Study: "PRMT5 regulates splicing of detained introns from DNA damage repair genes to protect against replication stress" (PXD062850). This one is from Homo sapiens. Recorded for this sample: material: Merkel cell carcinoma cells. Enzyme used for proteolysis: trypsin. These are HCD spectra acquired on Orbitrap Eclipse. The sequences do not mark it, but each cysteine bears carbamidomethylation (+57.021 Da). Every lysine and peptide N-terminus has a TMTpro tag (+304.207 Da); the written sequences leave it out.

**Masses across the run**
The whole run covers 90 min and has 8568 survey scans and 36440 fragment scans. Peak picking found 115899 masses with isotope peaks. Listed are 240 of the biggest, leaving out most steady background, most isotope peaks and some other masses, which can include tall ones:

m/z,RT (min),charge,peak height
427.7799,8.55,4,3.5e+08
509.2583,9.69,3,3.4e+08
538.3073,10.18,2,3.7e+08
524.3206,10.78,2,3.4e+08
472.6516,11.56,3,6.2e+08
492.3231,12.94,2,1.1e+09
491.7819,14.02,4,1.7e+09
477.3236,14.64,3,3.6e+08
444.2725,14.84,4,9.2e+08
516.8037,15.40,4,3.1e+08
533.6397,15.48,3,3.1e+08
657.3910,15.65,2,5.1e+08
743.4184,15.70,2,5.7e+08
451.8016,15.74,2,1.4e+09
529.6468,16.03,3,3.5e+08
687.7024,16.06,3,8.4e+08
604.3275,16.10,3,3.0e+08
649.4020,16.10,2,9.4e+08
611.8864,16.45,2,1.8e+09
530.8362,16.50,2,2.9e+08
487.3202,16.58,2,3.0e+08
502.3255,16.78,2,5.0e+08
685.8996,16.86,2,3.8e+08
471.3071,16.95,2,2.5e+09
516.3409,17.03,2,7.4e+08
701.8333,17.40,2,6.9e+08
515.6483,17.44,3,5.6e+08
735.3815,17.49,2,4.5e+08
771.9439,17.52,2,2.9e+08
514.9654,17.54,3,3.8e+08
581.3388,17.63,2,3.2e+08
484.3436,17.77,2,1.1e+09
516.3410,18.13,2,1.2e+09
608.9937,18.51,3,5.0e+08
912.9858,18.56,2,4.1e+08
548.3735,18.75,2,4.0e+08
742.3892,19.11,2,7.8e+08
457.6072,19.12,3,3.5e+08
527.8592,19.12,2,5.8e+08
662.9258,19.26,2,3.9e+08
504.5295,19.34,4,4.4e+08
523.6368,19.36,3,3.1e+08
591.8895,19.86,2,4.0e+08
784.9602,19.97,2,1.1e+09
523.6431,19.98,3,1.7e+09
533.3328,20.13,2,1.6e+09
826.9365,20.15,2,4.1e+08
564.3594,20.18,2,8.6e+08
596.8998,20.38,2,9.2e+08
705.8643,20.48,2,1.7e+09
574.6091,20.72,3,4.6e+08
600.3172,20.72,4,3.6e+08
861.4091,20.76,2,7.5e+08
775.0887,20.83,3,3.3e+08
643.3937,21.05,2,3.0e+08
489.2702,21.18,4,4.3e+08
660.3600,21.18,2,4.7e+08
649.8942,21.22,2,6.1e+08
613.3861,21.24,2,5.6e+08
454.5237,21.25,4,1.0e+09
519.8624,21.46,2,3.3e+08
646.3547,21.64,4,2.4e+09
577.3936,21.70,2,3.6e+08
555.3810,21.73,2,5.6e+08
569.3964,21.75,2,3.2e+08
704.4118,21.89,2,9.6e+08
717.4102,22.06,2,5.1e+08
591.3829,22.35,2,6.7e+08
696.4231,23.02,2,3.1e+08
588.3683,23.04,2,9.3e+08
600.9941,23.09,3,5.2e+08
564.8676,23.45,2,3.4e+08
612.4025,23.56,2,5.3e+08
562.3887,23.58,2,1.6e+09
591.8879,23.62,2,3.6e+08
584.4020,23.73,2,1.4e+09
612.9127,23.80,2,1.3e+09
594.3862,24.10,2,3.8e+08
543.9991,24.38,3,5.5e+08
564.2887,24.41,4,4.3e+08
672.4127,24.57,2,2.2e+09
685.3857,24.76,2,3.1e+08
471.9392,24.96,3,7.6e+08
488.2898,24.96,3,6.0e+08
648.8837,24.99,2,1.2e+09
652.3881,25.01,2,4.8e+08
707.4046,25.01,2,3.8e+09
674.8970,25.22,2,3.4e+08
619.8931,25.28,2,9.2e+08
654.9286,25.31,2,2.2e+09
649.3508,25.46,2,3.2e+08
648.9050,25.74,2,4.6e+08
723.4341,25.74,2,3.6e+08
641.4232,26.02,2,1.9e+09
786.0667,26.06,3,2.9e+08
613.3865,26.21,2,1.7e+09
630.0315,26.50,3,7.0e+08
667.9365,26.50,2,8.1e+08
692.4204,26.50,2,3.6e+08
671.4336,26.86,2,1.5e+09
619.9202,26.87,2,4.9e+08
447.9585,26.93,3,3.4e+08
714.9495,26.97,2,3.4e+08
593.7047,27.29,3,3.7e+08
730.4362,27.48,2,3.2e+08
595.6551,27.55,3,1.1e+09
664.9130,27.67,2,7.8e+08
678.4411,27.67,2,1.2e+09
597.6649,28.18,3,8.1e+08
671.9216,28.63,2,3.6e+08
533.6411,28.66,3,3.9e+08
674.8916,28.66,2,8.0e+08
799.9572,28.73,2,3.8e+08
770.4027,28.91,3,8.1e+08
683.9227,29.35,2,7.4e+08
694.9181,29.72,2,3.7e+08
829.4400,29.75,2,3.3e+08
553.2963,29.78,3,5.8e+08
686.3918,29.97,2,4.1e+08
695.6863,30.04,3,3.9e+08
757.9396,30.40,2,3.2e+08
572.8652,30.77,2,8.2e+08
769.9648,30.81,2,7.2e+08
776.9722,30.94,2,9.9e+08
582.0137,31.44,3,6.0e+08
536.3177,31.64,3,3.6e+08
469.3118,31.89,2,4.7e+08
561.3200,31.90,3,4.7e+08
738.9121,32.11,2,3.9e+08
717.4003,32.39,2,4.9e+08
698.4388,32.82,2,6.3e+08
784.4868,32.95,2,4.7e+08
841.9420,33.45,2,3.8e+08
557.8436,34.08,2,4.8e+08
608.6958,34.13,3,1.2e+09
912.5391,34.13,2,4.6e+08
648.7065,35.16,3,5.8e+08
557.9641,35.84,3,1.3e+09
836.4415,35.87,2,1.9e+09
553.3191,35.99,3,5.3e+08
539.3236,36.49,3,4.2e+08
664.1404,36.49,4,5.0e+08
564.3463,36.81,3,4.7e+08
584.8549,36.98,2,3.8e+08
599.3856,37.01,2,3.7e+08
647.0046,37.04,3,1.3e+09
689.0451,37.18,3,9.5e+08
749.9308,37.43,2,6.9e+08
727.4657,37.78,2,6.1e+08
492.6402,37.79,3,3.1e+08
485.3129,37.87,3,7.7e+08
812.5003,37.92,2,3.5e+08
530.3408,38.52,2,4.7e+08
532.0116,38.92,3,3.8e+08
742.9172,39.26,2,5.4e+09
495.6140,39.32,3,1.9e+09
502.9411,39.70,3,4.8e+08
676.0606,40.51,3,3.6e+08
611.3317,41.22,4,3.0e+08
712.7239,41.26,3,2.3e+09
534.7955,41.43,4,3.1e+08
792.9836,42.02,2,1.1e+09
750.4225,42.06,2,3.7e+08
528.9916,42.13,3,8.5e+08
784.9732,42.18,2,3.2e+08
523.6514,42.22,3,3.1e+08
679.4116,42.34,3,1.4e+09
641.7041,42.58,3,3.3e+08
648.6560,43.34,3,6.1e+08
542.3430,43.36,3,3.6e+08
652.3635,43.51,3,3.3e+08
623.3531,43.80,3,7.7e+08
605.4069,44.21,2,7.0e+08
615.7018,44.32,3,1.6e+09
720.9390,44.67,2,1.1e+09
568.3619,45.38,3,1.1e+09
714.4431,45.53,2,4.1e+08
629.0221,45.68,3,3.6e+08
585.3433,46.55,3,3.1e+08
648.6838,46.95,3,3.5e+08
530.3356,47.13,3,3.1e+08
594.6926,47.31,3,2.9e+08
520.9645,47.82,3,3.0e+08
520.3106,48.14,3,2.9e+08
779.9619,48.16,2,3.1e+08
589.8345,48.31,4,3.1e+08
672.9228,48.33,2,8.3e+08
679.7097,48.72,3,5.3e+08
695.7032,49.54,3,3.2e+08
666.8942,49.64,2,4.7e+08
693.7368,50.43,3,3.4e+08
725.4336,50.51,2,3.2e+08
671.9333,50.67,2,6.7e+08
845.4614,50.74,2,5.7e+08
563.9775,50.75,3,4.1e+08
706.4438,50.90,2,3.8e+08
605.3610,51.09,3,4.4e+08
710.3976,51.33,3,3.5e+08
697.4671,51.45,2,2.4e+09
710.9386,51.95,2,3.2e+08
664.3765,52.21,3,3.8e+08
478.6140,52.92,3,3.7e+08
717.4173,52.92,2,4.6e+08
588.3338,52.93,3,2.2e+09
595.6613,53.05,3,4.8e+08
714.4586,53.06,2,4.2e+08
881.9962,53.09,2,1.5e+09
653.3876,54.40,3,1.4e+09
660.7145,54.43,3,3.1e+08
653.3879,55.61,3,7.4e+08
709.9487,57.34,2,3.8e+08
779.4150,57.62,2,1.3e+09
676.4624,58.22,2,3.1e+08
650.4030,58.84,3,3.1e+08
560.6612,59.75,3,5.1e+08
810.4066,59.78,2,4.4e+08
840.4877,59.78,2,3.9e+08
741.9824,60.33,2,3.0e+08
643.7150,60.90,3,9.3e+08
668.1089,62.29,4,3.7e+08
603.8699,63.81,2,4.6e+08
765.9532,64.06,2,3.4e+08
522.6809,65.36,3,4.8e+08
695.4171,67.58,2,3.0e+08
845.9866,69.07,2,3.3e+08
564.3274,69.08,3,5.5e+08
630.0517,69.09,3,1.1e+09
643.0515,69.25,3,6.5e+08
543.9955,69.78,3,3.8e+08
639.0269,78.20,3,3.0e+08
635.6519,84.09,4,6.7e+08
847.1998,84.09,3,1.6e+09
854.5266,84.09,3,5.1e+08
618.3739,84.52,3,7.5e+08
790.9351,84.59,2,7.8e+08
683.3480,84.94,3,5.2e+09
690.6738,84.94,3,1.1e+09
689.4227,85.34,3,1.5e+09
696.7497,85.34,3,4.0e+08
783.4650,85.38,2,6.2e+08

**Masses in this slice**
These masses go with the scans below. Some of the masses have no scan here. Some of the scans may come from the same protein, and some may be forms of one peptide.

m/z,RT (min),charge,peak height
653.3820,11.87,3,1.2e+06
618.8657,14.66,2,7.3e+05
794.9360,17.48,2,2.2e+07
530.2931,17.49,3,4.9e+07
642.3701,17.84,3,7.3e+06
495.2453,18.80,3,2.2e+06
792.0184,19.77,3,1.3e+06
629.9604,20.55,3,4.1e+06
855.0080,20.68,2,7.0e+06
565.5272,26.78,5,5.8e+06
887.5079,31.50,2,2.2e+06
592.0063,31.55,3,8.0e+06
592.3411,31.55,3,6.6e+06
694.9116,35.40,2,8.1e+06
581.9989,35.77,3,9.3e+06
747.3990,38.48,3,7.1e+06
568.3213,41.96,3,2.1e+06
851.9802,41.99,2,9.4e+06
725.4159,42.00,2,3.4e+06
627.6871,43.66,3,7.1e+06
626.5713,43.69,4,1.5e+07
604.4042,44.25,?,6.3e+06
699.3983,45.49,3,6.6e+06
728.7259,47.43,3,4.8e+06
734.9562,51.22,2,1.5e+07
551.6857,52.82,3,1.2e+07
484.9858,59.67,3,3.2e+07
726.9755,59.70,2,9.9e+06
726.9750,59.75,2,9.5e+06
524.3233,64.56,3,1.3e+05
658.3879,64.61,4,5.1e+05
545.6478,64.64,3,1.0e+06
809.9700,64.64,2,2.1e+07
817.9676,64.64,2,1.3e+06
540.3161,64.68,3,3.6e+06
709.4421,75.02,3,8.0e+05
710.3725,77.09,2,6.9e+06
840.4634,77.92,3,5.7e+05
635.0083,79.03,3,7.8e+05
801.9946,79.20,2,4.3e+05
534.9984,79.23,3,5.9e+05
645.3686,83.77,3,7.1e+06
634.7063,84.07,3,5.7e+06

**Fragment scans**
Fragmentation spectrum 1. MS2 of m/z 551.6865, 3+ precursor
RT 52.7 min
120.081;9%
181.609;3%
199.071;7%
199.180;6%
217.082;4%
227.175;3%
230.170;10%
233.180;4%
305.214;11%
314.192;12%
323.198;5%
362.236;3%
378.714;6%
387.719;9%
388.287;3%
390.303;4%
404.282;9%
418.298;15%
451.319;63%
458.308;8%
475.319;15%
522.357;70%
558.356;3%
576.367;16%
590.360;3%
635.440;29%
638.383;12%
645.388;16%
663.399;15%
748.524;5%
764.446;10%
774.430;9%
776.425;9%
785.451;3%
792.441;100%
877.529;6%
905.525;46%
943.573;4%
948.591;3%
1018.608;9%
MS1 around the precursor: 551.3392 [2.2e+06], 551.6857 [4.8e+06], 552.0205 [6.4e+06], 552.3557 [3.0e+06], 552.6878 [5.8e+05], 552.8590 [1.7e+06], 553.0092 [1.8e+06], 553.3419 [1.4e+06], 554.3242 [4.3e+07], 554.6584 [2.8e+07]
Peak identities:
y1 +K: 451.32
y2 +A: 522.36
y3 +L: 635.44
y4 +L: 748.52
b1 +L: 418.30
b2 +G: 475.32
b3 +T: 576.37
b4 +S: 663.40
b5 +E: 792.44
b6 +L: 905.53
b7 +L: 1018.61
b3-H2O: 558.36
b4-H2O: 645.39
b5-H2O: 774.43
a1: 390.30
a5: 764.45
a6: 877.53
internal SE-H2O: 199.07
internal LL-CO: 199.18
internal SE: 217.08
internal LL: 227.18
cleaved tag: 305.21
Interpretation: LGTSELLLAK - high

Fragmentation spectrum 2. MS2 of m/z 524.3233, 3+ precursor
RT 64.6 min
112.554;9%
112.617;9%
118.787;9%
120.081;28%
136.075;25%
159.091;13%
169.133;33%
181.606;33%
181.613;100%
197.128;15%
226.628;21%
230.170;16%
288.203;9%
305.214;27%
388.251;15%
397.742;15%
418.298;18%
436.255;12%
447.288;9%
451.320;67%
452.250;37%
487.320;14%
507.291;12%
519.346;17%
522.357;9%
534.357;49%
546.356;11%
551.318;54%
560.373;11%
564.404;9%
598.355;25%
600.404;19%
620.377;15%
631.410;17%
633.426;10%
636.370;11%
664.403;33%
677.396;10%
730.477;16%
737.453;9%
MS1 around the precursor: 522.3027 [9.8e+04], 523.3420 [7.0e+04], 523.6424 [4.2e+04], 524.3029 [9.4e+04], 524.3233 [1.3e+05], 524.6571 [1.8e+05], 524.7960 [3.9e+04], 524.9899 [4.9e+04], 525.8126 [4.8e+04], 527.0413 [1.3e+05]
Peak identities:
y1 +K: 451.32
y2 +M(ox): 598.36
y4++ +PV: 397.74
b1 +M(ox): 452.25
b2 +V: 551.32
b3 +L: 664.40
y2-CH4SO: 534.36
y3-CH4SO: 633.43
y4-CH4SO: 730.48
b2-CH4SO: 487.32
b3-CH4SO: 600.40
cleaved tag: 305.21
Interpretation: M(ox)VLLPVM(ox)K - high

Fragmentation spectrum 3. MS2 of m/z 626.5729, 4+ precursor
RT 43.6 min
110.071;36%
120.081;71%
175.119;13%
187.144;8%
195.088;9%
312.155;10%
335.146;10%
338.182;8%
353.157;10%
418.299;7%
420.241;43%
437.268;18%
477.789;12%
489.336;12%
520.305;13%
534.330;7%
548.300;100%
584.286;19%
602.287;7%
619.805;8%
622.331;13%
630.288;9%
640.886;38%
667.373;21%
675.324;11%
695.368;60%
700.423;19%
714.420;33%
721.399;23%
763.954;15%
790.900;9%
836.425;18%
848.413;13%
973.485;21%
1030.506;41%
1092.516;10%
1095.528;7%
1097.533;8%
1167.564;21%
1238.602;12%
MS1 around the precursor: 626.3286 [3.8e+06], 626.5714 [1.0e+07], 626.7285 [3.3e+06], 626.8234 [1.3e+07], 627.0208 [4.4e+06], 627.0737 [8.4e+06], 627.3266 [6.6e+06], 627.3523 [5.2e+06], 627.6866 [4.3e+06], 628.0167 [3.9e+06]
Peak identities:
y1 +R: 175.12
y5: 622.33
y6 +V: 721.40
y7 +D: 836.43
y8 +H: 973.49
y9 +G: 1030.51
y10 +H: 1167.56
y10++: 584.29
y11 +A: 1238.60
y11++: 619.81
y14++ +TLQ: 790.90
y15++ +D: 848.41
b1 +D: 420.24
b2 +Q: 548.30
b3 +F: 695.37
y12-NH3++: 675.32
a2: 520.31
a3: 667.37
internal HG: 195.09
immonium H: 110.07
immonium F: 120.08
Interpretation: DQFLDTLQAHGHDVNSFVR - high

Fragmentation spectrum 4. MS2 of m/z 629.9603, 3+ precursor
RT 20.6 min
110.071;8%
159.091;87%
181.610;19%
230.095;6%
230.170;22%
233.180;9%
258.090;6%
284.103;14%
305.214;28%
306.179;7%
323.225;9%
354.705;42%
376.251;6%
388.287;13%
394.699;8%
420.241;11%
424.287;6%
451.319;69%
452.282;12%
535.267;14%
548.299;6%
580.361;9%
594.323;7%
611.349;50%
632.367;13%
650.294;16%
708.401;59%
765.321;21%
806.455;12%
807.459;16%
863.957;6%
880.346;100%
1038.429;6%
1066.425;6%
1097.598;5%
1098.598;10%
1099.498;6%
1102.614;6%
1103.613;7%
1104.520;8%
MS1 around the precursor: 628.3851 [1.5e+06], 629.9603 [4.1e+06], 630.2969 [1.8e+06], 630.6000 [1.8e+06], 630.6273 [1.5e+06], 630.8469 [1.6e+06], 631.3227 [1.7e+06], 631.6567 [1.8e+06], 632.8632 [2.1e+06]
Peak identities:
y1 +K: 451.32
y2 +C: 611.35
y2++: 306.18
y3 +P: 708.40
y3++: 354.71
b1 +D: 420.24
b2 +D: 535.27
b3 +D: 650.29
b4 +D: 765.32
b5 +D: 880.35
b6 +W: 1066.43
y2-NH3: 594.32
a6: 1038.43
internal PC-CO: 230.10
internal PC: 258.09
immonium W: 159.09
cleaved tag: 305.21
Interpretation: DDDDDWNPCK - high

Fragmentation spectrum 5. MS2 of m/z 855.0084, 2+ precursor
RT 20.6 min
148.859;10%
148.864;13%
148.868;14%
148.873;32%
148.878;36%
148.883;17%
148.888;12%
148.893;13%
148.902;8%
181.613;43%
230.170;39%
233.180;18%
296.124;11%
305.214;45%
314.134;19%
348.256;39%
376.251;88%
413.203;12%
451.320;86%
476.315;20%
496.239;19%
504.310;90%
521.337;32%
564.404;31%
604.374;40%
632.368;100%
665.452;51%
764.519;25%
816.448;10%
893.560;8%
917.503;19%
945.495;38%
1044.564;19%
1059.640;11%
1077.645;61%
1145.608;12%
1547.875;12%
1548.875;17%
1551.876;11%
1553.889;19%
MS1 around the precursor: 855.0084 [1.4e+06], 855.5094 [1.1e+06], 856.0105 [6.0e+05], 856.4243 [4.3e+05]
Peak identities:
y1 +K: 451.32
y2 +L: 564.40
y3 +T: 665.45
y4 +V: 764.52
y5 +E: 893.56
y7 +PS: 1077.65
b1 +A: 376.25
b2 +Q: 504.31
b3 +Q: 632.37
b5 +PS: 816.45
b6 +E: 945.50
b7 +V: 1044.56
b8 +T: 1145.61
y7-H2O: 1059.64
a1: 348.26
a2: 476.32
a3: 604.37
a6: 917.50
internal PSE-H2O: 296.12
internal PSE: 314.13
internal PSEV: 413.20
cleaved tag: 305.21
Interpretation: AQQPSEVTLK - high

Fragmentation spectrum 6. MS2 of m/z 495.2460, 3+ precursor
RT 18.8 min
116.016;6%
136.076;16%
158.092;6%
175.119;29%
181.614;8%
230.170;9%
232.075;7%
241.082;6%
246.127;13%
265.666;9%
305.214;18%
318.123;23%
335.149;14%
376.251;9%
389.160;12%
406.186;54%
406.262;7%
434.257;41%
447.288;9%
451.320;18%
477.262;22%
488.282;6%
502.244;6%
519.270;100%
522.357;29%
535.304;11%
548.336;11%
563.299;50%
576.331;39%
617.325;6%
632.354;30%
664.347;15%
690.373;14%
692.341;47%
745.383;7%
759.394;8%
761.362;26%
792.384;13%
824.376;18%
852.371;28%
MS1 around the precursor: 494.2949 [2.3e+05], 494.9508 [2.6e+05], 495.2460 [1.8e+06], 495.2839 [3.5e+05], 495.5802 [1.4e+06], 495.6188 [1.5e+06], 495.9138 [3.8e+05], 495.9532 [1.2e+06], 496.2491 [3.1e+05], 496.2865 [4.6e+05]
Peak identities:
y1 +R: 175.12
y2 +C: 335.15
y3 +A: 406.19
y4 +L: 519.27
y5 +I: 632.35
y6 +C: 792.38
b1 +E: 434.26
b2 +E: 563.30
b3 +E: 692.34
b4 +C: 852.37
y1-NH3: 158.09
y2-NH3: 318.12
y3-NH3: 389.16
y4-NH3: 502.24
a1: 406.26
a2: 535.30
a3: 664.35
a4: 824.38
internal AC: 232.08
cleaved tag: 305.21
Interpretation: EEECILACR - high

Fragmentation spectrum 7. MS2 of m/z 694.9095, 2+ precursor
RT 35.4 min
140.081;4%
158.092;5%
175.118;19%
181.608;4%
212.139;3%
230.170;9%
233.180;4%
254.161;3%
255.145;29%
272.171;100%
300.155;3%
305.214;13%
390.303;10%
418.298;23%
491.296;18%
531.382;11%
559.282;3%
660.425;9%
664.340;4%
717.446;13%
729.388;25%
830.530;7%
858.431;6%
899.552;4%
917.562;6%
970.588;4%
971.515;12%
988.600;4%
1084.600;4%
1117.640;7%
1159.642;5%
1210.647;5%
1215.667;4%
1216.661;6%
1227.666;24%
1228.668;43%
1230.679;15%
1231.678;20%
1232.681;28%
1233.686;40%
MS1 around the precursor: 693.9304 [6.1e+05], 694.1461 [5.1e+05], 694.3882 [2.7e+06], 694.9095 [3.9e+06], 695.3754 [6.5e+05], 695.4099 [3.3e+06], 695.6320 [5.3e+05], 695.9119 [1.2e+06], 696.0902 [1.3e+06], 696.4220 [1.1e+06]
Peak identities:
y1 +R: 175.12
y2 +P: 272.17
y5 +SAE: 559.28
y7 +GL: 729.39
y8 +E: 858.43
y9 +I: 971.52
b1 +L: 418.30
b2 +I: 531.38
b3 +E: 660.43
b4 +G: 717.45
b5 +L: 830.53
b6 +S: 917.56
b7 +A: 988.60
b8 +E: 1117.64
y1-NH3: 158.09
y2-H2O: 254.16
y2-NH3: 255.15
b6-H2O: 899.55
b7-H2O: 970.59
a1: 390.30
internal IEG: 300.16
cleaved tag: 305.21
Interpretation: LIEGLSAEPR - high

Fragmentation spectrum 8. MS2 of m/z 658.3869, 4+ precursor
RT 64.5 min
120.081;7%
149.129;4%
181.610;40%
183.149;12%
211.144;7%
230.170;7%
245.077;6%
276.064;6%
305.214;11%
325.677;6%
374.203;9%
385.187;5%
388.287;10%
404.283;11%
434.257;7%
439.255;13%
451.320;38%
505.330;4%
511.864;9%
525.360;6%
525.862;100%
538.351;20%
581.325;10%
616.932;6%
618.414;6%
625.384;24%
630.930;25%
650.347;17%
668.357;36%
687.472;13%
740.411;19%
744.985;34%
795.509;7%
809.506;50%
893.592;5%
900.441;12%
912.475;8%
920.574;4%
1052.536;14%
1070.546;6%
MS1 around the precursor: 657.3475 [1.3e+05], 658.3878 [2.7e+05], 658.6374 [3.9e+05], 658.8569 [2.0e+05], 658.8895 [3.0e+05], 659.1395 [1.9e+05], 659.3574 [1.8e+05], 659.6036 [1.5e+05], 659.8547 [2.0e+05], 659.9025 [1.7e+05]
Peak identities:
y1 +K: 451.32
y2 +S: 538.35
y3 +S: 625.38
y4 +D: 740.41
y5 +C: 900.44
b1 +V: 404.28
b2 +T: 505.33
b3 +L: 618.41
b4++ +K: 525.86
b6++ +PI: 630.93
b7++ +L: 687.47
b8++ +D: 744.99
b9++ +E: 809.51
internal PI-CO: 183.15
internal PI: 211.14
internal DE: 245.08
internal CD: 276.06
internal PILD: 439.26
cleaved tag: 305.21
Interpretation: VTLKPILDEICDSSK - high

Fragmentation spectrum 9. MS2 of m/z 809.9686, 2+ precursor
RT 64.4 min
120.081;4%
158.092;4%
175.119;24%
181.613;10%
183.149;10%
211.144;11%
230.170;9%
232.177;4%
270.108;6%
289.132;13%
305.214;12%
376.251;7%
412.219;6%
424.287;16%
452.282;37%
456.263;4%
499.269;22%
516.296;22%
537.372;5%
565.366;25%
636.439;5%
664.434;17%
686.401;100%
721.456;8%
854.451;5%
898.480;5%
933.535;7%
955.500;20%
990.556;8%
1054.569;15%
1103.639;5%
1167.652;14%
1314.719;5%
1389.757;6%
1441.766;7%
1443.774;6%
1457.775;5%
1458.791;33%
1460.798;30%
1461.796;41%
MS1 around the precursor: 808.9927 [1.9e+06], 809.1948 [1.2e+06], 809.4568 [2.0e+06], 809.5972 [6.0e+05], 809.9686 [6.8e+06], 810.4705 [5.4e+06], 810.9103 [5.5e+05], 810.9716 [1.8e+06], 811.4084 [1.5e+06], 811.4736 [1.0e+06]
Peak identities:
y1 +R: 175.12
y4 +PIM: 516.30
y6 +GI: 686.40
y8 +PD: 898.48
y9 +G: 955.50
y10 +V: 1054.57
y11 +L: 1167.65
b1 +F: 452.28
b2 +L: 565.37
b3 +V: 664.43
b4 +G: 721.46
b6 +PD: 933.54
b7 +G: 990.56
b8 +I: 1103.64
y1-NH3: 158.09
y2-NH3: 289.13
y4-NH3: 499.27
a1: 424.29
a2: 537.37
a3: 636.44
internal IP-CO: 183.15
internal IP: 211.14
internal GPD: 270.11
immonium F: 120.08
cleaved tag: 305.21
Interpretation: FLVGPDGIPIMR - high

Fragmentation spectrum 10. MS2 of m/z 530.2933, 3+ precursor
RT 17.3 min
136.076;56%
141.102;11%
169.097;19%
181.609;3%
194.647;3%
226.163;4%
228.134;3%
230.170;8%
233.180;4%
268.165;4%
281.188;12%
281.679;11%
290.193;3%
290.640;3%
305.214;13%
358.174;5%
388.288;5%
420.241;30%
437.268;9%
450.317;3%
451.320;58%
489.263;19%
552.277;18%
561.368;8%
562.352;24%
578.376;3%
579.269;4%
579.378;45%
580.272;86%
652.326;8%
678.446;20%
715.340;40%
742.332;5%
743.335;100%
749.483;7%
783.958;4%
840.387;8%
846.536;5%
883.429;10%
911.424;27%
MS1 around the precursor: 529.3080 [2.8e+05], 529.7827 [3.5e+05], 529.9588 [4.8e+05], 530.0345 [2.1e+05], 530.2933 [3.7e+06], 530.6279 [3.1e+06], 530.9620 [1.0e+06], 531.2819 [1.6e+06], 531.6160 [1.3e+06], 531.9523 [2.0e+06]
Peak identities:
y1 +K: 451.32
y1++: 226.16
y2 +Q: 579.38
y2++: 290.19
y3 +V: 678.45
y4 +A: 749.48
y5 +P: 846.54
b1 +D: 420.24
b2 +C: 580.27
b3 +Y: 743.34
b4 +P: 840.39
b5 +A: 911.42
y2-H2O: 561.37
y2-NH3: 562.35
y2-NH3++: 281.68
a2: 552.28
a3: 715.34
a5: 883.43
internal PA-CO: 141.10
internal PA: 169.10
internal VQ: 228.13
internal PAV: 268.17
immonium Y: 136.08
cleaved tag: 305.21
Interpretation: DCYPAVQK - high

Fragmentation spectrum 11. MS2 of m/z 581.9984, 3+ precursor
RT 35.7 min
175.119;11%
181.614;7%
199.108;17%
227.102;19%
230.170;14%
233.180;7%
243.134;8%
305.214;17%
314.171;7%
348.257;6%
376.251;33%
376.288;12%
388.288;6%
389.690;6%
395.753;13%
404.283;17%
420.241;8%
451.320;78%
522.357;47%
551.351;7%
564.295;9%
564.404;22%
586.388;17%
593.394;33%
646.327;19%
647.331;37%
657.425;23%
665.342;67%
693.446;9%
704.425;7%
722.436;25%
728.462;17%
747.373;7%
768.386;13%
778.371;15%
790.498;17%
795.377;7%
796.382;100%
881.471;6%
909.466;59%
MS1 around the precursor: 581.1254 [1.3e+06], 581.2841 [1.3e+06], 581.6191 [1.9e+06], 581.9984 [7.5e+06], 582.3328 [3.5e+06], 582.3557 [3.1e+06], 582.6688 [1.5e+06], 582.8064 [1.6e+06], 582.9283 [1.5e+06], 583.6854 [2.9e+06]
Peak identities:
y1 +K: 451.32
y2 +A: 522.36
y3 +A: 593.39
y4 +E: 722.44
b1 +D: 420.24
b3 +GS: 564.30
b4 +T: 665.34
b5 +M: 796.38
b6 +L: 909.47
y4-H2O: 704.43
b4-H2O: 647.33
b5-H2O: 778.37
a5: 768.39
a6: 881.47
internal IE: 243.13
internal IEA: 314.17
cleaved tag: 305.21
Interpretation: DGSTMLIEAAK - high

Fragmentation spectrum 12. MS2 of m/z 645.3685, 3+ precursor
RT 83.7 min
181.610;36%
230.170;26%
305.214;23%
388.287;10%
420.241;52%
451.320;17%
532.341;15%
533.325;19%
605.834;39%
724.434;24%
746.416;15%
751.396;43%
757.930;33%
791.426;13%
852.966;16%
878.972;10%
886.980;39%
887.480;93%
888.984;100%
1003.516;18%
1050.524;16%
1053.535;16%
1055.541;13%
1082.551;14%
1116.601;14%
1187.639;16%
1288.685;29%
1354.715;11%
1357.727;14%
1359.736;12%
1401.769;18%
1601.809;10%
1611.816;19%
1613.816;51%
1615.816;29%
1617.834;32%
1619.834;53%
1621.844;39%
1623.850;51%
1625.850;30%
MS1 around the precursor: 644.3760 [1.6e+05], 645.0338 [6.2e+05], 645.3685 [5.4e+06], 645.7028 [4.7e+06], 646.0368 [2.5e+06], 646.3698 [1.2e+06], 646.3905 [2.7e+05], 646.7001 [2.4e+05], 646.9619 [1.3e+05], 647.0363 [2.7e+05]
Peak identities:
y1 +K: 451.32
y3 +LC: 724.43
y6 +AAD(na): 1003.52
y7 +I: 1116.60
y8 +A: 1187.64
y9 +T: 1288.69
y10 +L: 1401.77
y11++ +I: 757.93
b1 +D: 420.24
b2 +I: 533.33
cleaved tag: 305.21
Interpretation: DILTAIAADLCK with a sodium ion in place of a proton (+21.982 Da); the site is not settled - fairly high

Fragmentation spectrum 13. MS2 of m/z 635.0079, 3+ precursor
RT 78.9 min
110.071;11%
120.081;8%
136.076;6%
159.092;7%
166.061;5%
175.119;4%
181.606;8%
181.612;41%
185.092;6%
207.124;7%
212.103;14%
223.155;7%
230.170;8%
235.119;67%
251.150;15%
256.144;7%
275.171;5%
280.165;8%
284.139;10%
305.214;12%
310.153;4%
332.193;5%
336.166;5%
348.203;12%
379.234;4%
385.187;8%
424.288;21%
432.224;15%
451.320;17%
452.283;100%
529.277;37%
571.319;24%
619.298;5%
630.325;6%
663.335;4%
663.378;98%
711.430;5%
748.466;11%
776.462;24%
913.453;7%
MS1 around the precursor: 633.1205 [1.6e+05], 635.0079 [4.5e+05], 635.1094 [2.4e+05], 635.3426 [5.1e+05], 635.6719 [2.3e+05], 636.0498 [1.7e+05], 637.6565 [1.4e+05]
Peak identities:
y3 +HLY: 432.22
y4 +P: 529.28
y5 +T: 630.33
y7 +PW: 913.45
b1 +F: 452.28
b3 +PN: 663.38
b4 +L: 776.46
a1: 424.29
a4: 748.47
internal PH-CO: 207.12
internal PN: 212.10
internal HL-CO: 223.16
internal PH: 235.12
internal HL: 251.15
internal PW-CO: 256.14
internal PW: 284.14
internal TPH: 336.17
internal PHL: 348.20
internal PWT: 385.19
internal PWTPH: 619.30
immonium H: 110.07
immonium F: 120.08
immonium Y: 136.08
immonium W: 159.09
cleaved tag: 305.21
Interpretation: FPNLVDPWTPHLY - high

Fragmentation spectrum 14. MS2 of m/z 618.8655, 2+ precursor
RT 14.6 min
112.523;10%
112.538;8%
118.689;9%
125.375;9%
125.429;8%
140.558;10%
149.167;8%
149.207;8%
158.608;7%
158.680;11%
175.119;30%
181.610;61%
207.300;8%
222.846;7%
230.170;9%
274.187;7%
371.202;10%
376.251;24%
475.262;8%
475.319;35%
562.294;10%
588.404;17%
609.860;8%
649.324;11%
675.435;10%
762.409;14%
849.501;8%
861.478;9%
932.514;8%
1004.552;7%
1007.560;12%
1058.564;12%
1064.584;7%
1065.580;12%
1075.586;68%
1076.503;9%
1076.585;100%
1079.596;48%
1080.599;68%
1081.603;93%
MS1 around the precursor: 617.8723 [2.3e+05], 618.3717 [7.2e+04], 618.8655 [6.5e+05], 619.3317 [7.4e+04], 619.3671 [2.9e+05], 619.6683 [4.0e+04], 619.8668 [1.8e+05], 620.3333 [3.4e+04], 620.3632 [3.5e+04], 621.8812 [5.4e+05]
Peak identities:
y1 +R: 175.12
y2 +V: 274.19
y4 +SN: 475.26
y5 +S: 562.29
y6 +S: 649.32
y7 +L: 762.41
y8 +V: 861.48
b1 +A: 376.25
b2 +V: 475.32
b3 +L: 588.40
b4 +S: 675.44
b6 +SS: 849.50
y3-NH3: 371.20
prec-H2O++: 609.86
Interpretation: AVLSSSNVR - high

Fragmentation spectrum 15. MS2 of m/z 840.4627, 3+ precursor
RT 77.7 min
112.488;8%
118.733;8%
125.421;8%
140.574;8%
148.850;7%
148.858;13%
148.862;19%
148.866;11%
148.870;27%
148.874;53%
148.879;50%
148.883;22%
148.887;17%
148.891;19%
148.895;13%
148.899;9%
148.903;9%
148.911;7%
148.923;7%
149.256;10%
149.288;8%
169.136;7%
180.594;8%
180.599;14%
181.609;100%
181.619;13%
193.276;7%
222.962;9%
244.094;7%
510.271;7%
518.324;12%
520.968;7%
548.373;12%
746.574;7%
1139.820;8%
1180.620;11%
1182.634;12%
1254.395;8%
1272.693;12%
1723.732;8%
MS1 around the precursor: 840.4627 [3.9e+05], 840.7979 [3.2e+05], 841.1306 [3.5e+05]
Peak identities: none made
Interpretation: unidentified

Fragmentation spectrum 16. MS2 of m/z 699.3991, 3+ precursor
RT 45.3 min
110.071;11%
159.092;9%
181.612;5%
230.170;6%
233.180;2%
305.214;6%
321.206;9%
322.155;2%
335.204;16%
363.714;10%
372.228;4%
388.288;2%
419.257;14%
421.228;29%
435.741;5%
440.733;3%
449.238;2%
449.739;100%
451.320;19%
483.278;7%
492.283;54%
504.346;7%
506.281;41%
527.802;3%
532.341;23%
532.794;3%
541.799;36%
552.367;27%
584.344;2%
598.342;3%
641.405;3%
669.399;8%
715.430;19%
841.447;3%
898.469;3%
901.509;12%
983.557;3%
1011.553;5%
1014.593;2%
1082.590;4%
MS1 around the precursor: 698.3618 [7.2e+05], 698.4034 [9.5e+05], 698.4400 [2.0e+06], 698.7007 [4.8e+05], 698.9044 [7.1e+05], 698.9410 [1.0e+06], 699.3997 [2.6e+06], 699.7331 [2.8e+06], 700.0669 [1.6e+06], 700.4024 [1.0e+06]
Peak identities:
y1 +K: 451.32
y2 +T: 552.37
y3 +Y: 715.43
y4 +W: 901.51
y5 +I: 1014.59
b1 +N: 419.26
b2 +L: 532.34
b3 +H: 669.40
b3++: 335.20
b4++ +G: 363.71
b5 +D: 841.45
b5++: 421.23
b6 +G: 898.47
b6++: 449.74
b7 +L: 1011.55
b7++: 506.28
b8 +A: 1082.59
b8++: 541.80
b9++ +I: 598.34
b6-H2O++: 440.73
b8-H2O++: 532.79
a2: 504.35
a3: 641.41
a7: 983.56
immonium H: 110.07
immonium W: 159.09
cleaved tag: 305.21
Interpretation: NLHGDGLAIWYTK - high

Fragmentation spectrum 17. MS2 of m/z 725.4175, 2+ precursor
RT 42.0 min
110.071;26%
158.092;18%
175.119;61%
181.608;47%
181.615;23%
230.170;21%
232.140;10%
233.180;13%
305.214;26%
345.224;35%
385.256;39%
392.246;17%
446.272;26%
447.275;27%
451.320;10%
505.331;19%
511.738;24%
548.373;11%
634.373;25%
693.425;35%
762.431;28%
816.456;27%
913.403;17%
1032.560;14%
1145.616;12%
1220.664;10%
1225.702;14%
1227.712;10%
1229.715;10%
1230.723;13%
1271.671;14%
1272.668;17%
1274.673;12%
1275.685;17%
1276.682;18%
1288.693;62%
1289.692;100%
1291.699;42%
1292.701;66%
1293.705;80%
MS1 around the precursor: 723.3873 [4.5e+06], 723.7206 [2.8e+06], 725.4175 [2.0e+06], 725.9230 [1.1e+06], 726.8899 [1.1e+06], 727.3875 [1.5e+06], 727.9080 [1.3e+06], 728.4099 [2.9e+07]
Peak identities:
y1 +R: 175.12
y2 +G: 232.14
y3 +L: 345.22
y7: 816.46
b1 +S: 392.25
b2 +L: 505.33
b3 +E: 634.37
b4 +Q: 762.43
y1-NH3: 158.09
cleaved tag: 305.21
Interpretation: SLEQLTELGR - high

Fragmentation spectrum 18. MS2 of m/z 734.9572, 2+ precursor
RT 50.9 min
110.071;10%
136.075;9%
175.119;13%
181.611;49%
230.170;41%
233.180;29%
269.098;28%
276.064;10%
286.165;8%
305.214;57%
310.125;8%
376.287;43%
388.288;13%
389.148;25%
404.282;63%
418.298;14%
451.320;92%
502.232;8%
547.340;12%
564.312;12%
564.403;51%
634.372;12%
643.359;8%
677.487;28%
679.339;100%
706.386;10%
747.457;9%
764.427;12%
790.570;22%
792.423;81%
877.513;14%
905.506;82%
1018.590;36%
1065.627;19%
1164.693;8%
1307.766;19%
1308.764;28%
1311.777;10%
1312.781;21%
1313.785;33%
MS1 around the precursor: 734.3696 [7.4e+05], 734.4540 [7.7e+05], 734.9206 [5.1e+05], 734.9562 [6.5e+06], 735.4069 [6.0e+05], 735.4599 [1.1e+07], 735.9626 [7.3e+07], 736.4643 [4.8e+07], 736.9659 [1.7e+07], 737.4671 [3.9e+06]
Peak identities:
y1 +K: 451.32
y2 +L: 564.40
y3 +L: 677.49
y4 +L: 790.57
y6 +CD: 1065.63
b1 +V: 404.28
b2 +C: 564.31
b3 +D: 679.34
b4 +L: 792.42
b5 +L: 905.51
b6 +L: 1018.59
a1: 376.29
a4: 764.43
a5: 877.51
internal CD: 276.06
internal CDL: 389.15
internal CDLL: 502.23
cleaved tag: 305.21
Interpretation: VCDLLLK - high

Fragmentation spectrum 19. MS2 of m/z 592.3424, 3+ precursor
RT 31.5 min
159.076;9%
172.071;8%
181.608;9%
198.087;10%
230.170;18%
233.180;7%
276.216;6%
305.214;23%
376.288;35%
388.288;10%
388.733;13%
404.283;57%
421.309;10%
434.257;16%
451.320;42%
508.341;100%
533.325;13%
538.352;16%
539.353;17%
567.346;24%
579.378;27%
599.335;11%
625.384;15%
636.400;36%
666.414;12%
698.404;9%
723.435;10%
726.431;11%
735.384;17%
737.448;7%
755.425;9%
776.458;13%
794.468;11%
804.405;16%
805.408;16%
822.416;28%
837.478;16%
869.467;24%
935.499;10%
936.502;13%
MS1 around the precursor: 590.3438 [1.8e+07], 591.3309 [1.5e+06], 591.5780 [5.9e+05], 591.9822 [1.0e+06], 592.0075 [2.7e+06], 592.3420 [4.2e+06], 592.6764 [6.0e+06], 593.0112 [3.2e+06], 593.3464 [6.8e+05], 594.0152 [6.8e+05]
Peak identities:
y1 +K: 451.32
y2 +S: 538.35
y3 +S: 625.38
y4 +T: 726.43
b1 +E: 434.26
b2 +V: 533.33
b4 +SD: 735.38
b5 +S: 822.42
b6 +L: 935.50
b5-H2O: 804.41
cleaved tag: 305.21
y2 iso1: 539.35
b5-H2O iso1: 805.41
b6 iso1: 936.50
Interpretation: EVSDSLLTSSK selected as M+1 - high

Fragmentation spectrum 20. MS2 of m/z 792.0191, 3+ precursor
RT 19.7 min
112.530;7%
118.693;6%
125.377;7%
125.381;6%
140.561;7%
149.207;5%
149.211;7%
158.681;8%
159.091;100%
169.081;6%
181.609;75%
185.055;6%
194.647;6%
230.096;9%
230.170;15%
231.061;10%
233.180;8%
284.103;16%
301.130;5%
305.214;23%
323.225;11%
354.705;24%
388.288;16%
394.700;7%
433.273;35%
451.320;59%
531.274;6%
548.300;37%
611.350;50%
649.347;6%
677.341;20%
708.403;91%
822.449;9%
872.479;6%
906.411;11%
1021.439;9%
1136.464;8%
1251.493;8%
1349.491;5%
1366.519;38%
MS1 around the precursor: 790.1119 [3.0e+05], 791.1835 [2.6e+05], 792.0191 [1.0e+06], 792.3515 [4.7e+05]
Against scan 4, the neutral mass is about 486.18 Da heavier. The peaks in common include scan 4's y1, y2, y3 and y3++. Moved by the same mass: scan 4's b1 to 906.41 (b5 here), b2 to 1021.44 (b6 here), b3 to 1136.46 (b7 here), b4 to 1251.49 (b8 here), b5 to 1366.52 (b9 here).
Peak identities:
y1 +K: 451.32
y2 +C: 611.35
y3 +P: 708.40
y3++: 354.71
y4 +N: 822.45
b1 +Q: 433.27
b2 +D: 548.30
b3 +E: 677.34
b5 +ND: 906.41
b6 +D: 1021.44
b7 +D: 1136.46
b8 +D: 1251.49
b9 +D: 1366.52
b2-NH3: 531.27
b9-NH3: 1349.49
a3: 649.35
internal DD: 231.06
internal WN: 301.13
immonium W: 159.09
cleaved tag: 305.21
Interpretation: QDENDDDDDWNPCK - high

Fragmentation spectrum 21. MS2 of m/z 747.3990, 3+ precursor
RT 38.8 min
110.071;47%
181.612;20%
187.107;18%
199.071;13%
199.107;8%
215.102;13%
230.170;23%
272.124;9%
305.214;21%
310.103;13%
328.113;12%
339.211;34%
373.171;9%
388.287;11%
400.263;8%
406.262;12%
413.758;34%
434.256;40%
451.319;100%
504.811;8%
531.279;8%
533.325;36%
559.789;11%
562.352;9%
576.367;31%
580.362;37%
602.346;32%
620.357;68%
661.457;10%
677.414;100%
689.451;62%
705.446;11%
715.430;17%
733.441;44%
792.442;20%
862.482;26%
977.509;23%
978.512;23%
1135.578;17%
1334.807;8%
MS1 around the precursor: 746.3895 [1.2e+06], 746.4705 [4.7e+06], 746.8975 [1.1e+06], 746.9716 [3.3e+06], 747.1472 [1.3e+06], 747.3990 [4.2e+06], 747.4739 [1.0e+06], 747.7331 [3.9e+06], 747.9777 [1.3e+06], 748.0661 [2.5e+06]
Peak identities:
y1 +K: 451.32
y2 +E: 580.36
y3 +P: 677.41
y3++: 339.21
y4 +D: 792.44
b1 +E: 434.26
b2 +V: 533.33
b3 +S: 620.36
b4 +I: 733.44
b5 +E: 862.48
b6 +D: 977.51
b8 +TG: 1135.58
y2-H2O: 562.35
b3-H2O: 602.35
b4-H2O: 715.43
a1: 406.26
a4: 705.45
internal VS: 187.11
internal VD: 215.10
internal GVD: 272.12
internal DTGV: 373.17
cleaved tag: 305.21
b6 iso1: 978.51
Interpretation: EVSIEDTGVDVDPEK - high

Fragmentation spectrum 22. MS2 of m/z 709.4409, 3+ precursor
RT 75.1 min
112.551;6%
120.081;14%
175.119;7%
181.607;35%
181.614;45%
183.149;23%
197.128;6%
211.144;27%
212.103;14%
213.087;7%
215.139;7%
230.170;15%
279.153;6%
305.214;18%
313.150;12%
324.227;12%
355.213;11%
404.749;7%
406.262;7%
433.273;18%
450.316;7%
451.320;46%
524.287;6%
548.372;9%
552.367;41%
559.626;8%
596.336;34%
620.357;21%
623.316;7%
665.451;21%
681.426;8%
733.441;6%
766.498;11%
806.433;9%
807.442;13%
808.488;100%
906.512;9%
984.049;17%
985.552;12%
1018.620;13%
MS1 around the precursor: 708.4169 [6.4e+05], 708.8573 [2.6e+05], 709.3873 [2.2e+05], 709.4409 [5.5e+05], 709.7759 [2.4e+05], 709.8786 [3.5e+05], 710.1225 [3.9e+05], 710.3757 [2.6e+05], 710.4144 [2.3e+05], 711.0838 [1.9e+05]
Peak identities:
y1 +K: 451.32
y2 +T: 552.37
y3 +L: 665.45
y4 +T: 766.50
b1 +Q: 433.27
b2 +Y: 596.34
b4 +LV: 808.49
b6 +PI: 1018.62
y3-H2O++: 324.23
a3: 681.43
internal PI-CO: 183.15
internal VP: 197.13
internal PI: 211.14
internal LT: 215.14
cleaved tag: 305.21
Interpretation: QYLVPILTQTLTK - high

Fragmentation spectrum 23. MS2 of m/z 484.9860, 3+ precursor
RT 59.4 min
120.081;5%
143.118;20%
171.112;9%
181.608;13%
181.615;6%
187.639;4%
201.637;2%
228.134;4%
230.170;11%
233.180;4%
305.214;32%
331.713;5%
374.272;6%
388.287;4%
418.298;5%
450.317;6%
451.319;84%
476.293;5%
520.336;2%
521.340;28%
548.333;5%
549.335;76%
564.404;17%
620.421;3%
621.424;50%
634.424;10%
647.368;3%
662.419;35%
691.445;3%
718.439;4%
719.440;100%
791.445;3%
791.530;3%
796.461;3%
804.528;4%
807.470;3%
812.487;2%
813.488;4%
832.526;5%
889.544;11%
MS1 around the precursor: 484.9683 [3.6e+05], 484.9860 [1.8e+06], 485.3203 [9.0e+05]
Peak identities:
y1 +K: 451.32
y2 +L: 564.40
y3 +G: 621.42
y5 +GI: 791.53
b2 +PF: 549.34
b3 +L: 662.42
b4 +G: 719.44
b5 +I: 832.53
b6 +G: 889.54
a1: 374.27
a2: 521.34
a3: 634.42
a4: 691.45
a5: 804.53
internal LG-CO: 143.12
internal LG: 171.11
internal GIG: 228.13
immonium F: 120.08
cleaved tag: 305.21
Interpretation: PFLGIGLK - high

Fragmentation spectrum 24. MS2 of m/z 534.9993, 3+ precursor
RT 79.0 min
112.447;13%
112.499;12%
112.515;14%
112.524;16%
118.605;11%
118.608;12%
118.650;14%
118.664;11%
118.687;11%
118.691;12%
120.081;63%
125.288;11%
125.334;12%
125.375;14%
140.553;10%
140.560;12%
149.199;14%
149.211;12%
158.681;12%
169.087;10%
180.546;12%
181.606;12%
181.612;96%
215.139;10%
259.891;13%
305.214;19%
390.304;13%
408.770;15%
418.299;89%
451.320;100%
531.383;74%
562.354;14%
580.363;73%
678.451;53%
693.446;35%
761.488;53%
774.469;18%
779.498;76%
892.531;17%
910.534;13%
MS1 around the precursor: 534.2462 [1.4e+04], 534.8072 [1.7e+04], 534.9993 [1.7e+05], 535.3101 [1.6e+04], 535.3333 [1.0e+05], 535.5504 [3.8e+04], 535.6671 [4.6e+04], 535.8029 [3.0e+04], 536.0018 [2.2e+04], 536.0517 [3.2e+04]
Peak identities:
y1 +K: 451.32
y2 +E: 580.36
y3 +L: 693.45
b1 +L: 418.30
b2 +L: 531.38
b3 +F: 678.45
b4 +T: 779.50
b5 +M: 910.53
y2-H2O: 562.35
b4-H2O: 761.49
b5-H2O: 892.53
a1: 390.30
immonium F: 120.08
cleaved tag: 305.21
Interpretation: LLFTMLEK - high

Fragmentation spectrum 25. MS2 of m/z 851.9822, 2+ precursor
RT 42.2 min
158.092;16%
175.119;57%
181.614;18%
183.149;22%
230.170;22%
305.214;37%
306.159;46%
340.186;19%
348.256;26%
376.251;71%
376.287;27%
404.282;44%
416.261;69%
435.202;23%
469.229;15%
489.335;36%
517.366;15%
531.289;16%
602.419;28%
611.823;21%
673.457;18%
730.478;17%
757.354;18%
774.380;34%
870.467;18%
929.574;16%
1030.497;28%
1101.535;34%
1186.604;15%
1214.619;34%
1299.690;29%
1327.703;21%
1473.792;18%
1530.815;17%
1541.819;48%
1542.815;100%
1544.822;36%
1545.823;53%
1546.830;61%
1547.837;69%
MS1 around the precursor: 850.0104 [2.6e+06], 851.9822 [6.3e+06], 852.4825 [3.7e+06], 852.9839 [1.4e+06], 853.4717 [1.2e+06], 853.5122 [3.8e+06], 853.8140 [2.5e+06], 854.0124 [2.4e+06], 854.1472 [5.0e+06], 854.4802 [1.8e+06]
Peak identities:
y1 +R: 175.12
y2 +M: 306.16
y3 +E: 435.20
y6 +PIE: 774.38
y9 +GAQ: 1030.50
y10 +A: 1101.54
y11 +L: 1214.62
y12 +I: 1327.70
b1 +A: 376.25
b2 +I: 489.34
b3 +L: 602.42
b4 +A: 673.46
b5 +G: 730.48
b7 +AQ: 929.57
y1-NH3: 158.09
y6-NH3: 757.35
a1: 348.26
internal PIE: 340.19
internal PIEE: 469.23
cleaved tag: 305.21
Interpretation: AILAGAQPIEEMR - high

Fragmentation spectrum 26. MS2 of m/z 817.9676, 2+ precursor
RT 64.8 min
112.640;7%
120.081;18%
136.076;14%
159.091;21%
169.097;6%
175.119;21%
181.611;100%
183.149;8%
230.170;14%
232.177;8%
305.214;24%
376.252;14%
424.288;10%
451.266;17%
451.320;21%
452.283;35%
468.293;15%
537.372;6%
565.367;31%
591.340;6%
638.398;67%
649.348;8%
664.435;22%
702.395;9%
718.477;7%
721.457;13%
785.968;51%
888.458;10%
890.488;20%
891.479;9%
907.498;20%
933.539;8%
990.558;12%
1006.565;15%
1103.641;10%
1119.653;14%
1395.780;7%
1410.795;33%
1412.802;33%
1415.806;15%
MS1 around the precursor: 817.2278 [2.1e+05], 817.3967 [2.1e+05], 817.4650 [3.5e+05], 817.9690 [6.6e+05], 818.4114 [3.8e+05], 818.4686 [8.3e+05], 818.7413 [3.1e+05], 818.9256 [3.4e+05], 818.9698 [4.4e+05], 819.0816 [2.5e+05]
Against scan 9, the neutral mass is about 16.00 Da heavier. Recurring here: that scan's b1, b2, b3, b4, b6, b7, b8 and y1. Moved by the same mass: that scan's y6 to 702.40.
Peak identities:
y1 +R: 175.12
y6: 702.40
b1 +F: 452.28
b2 +L: 565.37
b3 +V: 664.44
b4 +G: 721.46
b6 +PD: 933.54
b7 +G: 990.56
b8 +I: 1103.64
y4-CH4SO: 468.29
y6-CH4SO: 638.40
y9-CH4SO: 907.50
y10-CH4SO: 1006.57
y11-CH4SO: 1119.65
a1: 424.29
a2: 537.37
prec-CH4SO++: 785.97
immonium F: 120.08
cleaved tag: 305.21
Interpretation: FLVGPDGIPIM(ox)R - high

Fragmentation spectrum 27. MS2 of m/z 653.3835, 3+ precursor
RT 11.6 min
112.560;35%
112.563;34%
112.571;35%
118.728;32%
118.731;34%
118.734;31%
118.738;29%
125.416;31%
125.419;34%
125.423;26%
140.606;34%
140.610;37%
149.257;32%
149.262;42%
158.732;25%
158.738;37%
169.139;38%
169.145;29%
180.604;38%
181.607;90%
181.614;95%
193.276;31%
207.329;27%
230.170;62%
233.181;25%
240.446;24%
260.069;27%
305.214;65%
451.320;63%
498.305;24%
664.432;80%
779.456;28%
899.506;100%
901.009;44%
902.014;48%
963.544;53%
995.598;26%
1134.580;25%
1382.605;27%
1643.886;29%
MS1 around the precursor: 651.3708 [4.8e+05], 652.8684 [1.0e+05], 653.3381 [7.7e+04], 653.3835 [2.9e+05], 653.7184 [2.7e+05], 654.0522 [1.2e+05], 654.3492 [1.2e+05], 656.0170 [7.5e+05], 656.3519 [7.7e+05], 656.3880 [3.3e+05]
Peak identities:
y1 +K: 451.32
y3 +NV: 664.43
y4 +N(deam): 779.46
y6 +PS: 963.54
b3 +KEE: 995.60
b3++: 498.31
cleaved tag: 305.21
Interpretation: KEEPSN(deam)NVK - high

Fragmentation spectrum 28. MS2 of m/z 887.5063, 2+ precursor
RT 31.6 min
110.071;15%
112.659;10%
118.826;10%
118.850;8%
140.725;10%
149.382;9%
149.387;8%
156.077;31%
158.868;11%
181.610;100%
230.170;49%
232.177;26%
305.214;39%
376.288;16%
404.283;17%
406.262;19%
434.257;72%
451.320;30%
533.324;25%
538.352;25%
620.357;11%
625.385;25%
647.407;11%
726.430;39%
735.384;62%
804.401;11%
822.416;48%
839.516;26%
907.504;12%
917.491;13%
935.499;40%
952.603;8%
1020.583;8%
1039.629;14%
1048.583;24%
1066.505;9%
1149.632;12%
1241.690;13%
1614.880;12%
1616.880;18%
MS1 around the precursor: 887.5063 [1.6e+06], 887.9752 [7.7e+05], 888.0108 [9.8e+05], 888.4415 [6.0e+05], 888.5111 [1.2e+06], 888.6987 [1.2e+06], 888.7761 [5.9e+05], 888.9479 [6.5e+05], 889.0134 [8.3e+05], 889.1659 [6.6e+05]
Peak identities:
y1 +K: 451.32
y2 +S: 538.35
y3 +S: 625.39
y4 +T: 726.43
y5 +L: 839.52
y6 +L: 952.60
y7 +S: 1039.63
y9 +SD: 1241.69
b1 +E: 434.26
b2 +V: 533.32
b3 +S: 620.36
b4 +D: 735.38
b5 +S: 822.42
b6 +L: 935.50
b7 +L: 1048.58
b8 +T: 1149.63
b5-H2O: 804.40
b6-H2O: 917.49
a1: 406.26
a6: 907.50
a7: 1020.58
cleaved tag: 305.21
Interpretation: EVSDSLLTSSK - high

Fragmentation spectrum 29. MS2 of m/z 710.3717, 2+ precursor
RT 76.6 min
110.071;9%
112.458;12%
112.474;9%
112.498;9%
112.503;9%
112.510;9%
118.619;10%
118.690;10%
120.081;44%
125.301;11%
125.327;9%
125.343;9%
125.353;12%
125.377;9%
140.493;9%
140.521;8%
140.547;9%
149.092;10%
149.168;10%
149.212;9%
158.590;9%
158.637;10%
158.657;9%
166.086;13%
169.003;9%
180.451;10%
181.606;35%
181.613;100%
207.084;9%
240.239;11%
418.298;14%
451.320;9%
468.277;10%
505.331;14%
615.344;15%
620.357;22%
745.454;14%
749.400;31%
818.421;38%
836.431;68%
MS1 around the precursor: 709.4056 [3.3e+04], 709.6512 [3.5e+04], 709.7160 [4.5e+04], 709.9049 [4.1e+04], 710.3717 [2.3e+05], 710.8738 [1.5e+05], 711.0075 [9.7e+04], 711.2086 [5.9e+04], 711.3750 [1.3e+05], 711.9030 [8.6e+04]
Peak identities:
y1 +F: 166.09
b1 +L: 418.30
b2 +S: 505.33
b3 +D: 620.36
b4 +E: 749.40
b5 +S: 836.43
b5-H2O: 818.42
immonium F: 120.08
Interpretation: LSDESIFSAF - high

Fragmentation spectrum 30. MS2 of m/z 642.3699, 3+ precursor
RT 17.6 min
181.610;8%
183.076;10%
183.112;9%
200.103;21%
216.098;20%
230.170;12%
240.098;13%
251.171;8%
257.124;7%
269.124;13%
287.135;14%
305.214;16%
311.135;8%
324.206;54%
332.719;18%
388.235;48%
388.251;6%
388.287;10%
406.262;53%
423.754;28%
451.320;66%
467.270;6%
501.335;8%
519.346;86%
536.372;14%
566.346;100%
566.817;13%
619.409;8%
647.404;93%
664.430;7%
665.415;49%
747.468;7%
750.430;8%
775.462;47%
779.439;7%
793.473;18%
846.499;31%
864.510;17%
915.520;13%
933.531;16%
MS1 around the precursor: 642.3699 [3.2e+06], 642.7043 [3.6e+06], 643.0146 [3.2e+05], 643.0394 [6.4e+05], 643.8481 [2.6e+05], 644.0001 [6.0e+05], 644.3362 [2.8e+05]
Peak identities:
y1 +K: 451.32
y2 +D: 566.35
y3 +V: 665.42
y4 +Q: 793.47
y5 +A: 864.51
b1 +T: 406.26
b2 +L: 519.35
b3 +Q: 647.40
b4 +Q: 775.46
b5 +A: 846.50
b6 +S: 933.53
y3-H2O++: 324.21
y4-H2O++: 388.24
y5-H2O++: 423.75
y8-H2O++: 566.82
b2-H2O: 501.34
b6-H2O: 915.52
a3: 619.41
a4: 747.47
internal QA: 200.10
internal SQ: 216.10
internal QQ: 257.12
internal QAS-H2O: 269.12
internal QAS: 287.14
cleaved tag: 305.21
Interpretation: TLQQASQAQVDK - high

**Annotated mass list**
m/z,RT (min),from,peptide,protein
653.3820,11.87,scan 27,KEEPSN(deam)NVK,KPNB1
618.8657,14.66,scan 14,AVLSSSNVR,RBM10
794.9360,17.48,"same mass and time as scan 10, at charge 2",DCYPAVQK,KPNB1
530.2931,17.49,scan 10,DCYPAVQK,KPNB1
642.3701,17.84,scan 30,TLQQASQAQVDK,KPNB1
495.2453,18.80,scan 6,EEECILACR,SPINT1
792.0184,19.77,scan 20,QDENDDDDDWNPCK,KPNB1
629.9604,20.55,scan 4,DDDDDWNPCK,KPNB1
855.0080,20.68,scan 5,AQQPSEVTLK,ASAP1
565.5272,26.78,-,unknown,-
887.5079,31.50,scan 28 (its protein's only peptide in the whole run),EVSDSLLTSSK,PLIN2 (rests on one peptide)
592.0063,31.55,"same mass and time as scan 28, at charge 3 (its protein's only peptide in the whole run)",EVSDSLLTSSK,PLIN2 (rests on one peptide)
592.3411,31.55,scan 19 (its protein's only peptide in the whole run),EVSDSLLTSSK selected as M+1,PLIN2 (rests on one peptide)
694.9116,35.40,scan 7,LIEGLSAEPR,KPNB1
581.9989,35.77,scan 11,DGSTMLIEAAK,ANKRD17 (or a close relative)
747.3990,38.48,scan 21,EVSIEDTGVDVDPEK,CKAP2
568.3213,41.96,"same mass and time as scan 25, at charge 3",AILAGAQPIEEMR,CKAP2
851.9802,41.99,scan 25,AILAGAQPIEEMR,CKAP2
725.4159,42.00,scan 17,SLEQLTELGR,CKAP2
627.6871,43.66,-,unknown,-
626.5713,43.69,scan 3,DQFLDTLQAHGHDVNSFVR,NCAPD2
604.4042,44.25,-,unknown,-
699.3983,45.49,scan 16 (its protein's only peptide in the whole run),NLHGDGLAIWYTK,LMAN2L (rests on one peptide)
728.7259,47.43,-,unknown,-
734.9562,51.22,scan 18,VCDLLLK,ANKRD17
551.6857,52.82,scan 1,LGTSELLLAK,ASAP1 (or a close relative)
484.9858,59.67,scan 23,PFLGIGLK,KPNB1
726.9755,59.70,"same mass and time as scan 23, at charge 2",PFLGIGLK,KPNB1
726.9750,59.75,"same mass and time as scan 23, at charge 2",PFLGIGLK,KPNB1
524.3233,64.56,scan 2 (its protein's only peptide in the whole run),M(ox)VLLPVM(ox)K,STRBP (rests on one peptide)
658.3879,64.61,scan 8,VTLKPILDEICDSSK,RASA2
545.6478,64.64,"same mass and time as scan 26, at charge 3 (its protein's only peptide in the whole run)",FLVGPDGIPIM(ox)R,GPX3 (rests on one peptide)
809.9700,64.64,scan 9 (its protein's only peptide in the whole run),FLVGPDGIPIMR,GPX3 (rests on one peptide)
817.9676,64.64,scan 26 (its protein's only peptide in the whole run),FLVGPDGIPIM(ox)R,GPX3 (rests on one peptide)
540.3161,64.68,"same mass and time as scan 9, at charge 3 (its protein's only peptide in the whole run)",FLVGPDGIPIMR,GPX3 (rests on one peptide)
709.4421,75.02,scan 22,QYLVPILTQTLTK,KPNB1
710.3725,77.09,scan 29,LSDESIFSAF,NCAPD2
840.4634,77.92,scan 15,unknown,-
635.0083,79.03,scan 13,FPNLVDPWTPHLY,NCAPD2
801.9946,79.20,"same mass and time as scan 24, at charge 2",LLFTMLEK,NCAPD2
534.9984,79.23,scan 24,LLFTMLEK,NCAPD2
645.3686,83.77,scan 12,"DILTAIAADLCK and a sodium ion in place of a proton (+21.982 Da), position not fixed by the fragments",ALDH3A2
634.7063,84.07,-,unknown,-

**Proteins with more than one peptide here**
- Scans 1 and 5: 2 peptides of Arf-GAP with SH3 domain, ANK repeat and PH domain-containing protein 1 (ASAP1, Q9ULH1). These scans cover residues 499-508 and 1011-1020 of its 1129 residues. 1 of the peptides could also come from a close relative.
- Scans 3, 13, 24 and 29: 4 peptides of Condensin complex subunit 1 (NCAPD2, Q15021). These scans cover residues 363-381, 1058-1065, 1086-1098 and 1254-1263 of its 1401 residues.
- Scans 4, 7, 10, 20, 22, 23, 27 and 30: 8 peptides of Importin subunit beta-1 (KPNB1, Q14974). These scans cover residues 183-191, 320-346, 456-465, 542-549, 652-659 and 738-749 of its 876 residues.
- Scans 11 and 18: 2 peptides of Ankyrin repeat domain-containing protein 17 (ANKRD17, O75179). These scans cover residues 57-63 and 696-706 of its 2603 residues. 1 of the peptides could also come from a close relative.
- Scans 17, 21 and 25: 3 peptides of Cytoskeleton-associated protein 2 (CKAP2, Q8WWK9). These scans cover residues 487-499, 532-546 and 651-660 of its 683 residues.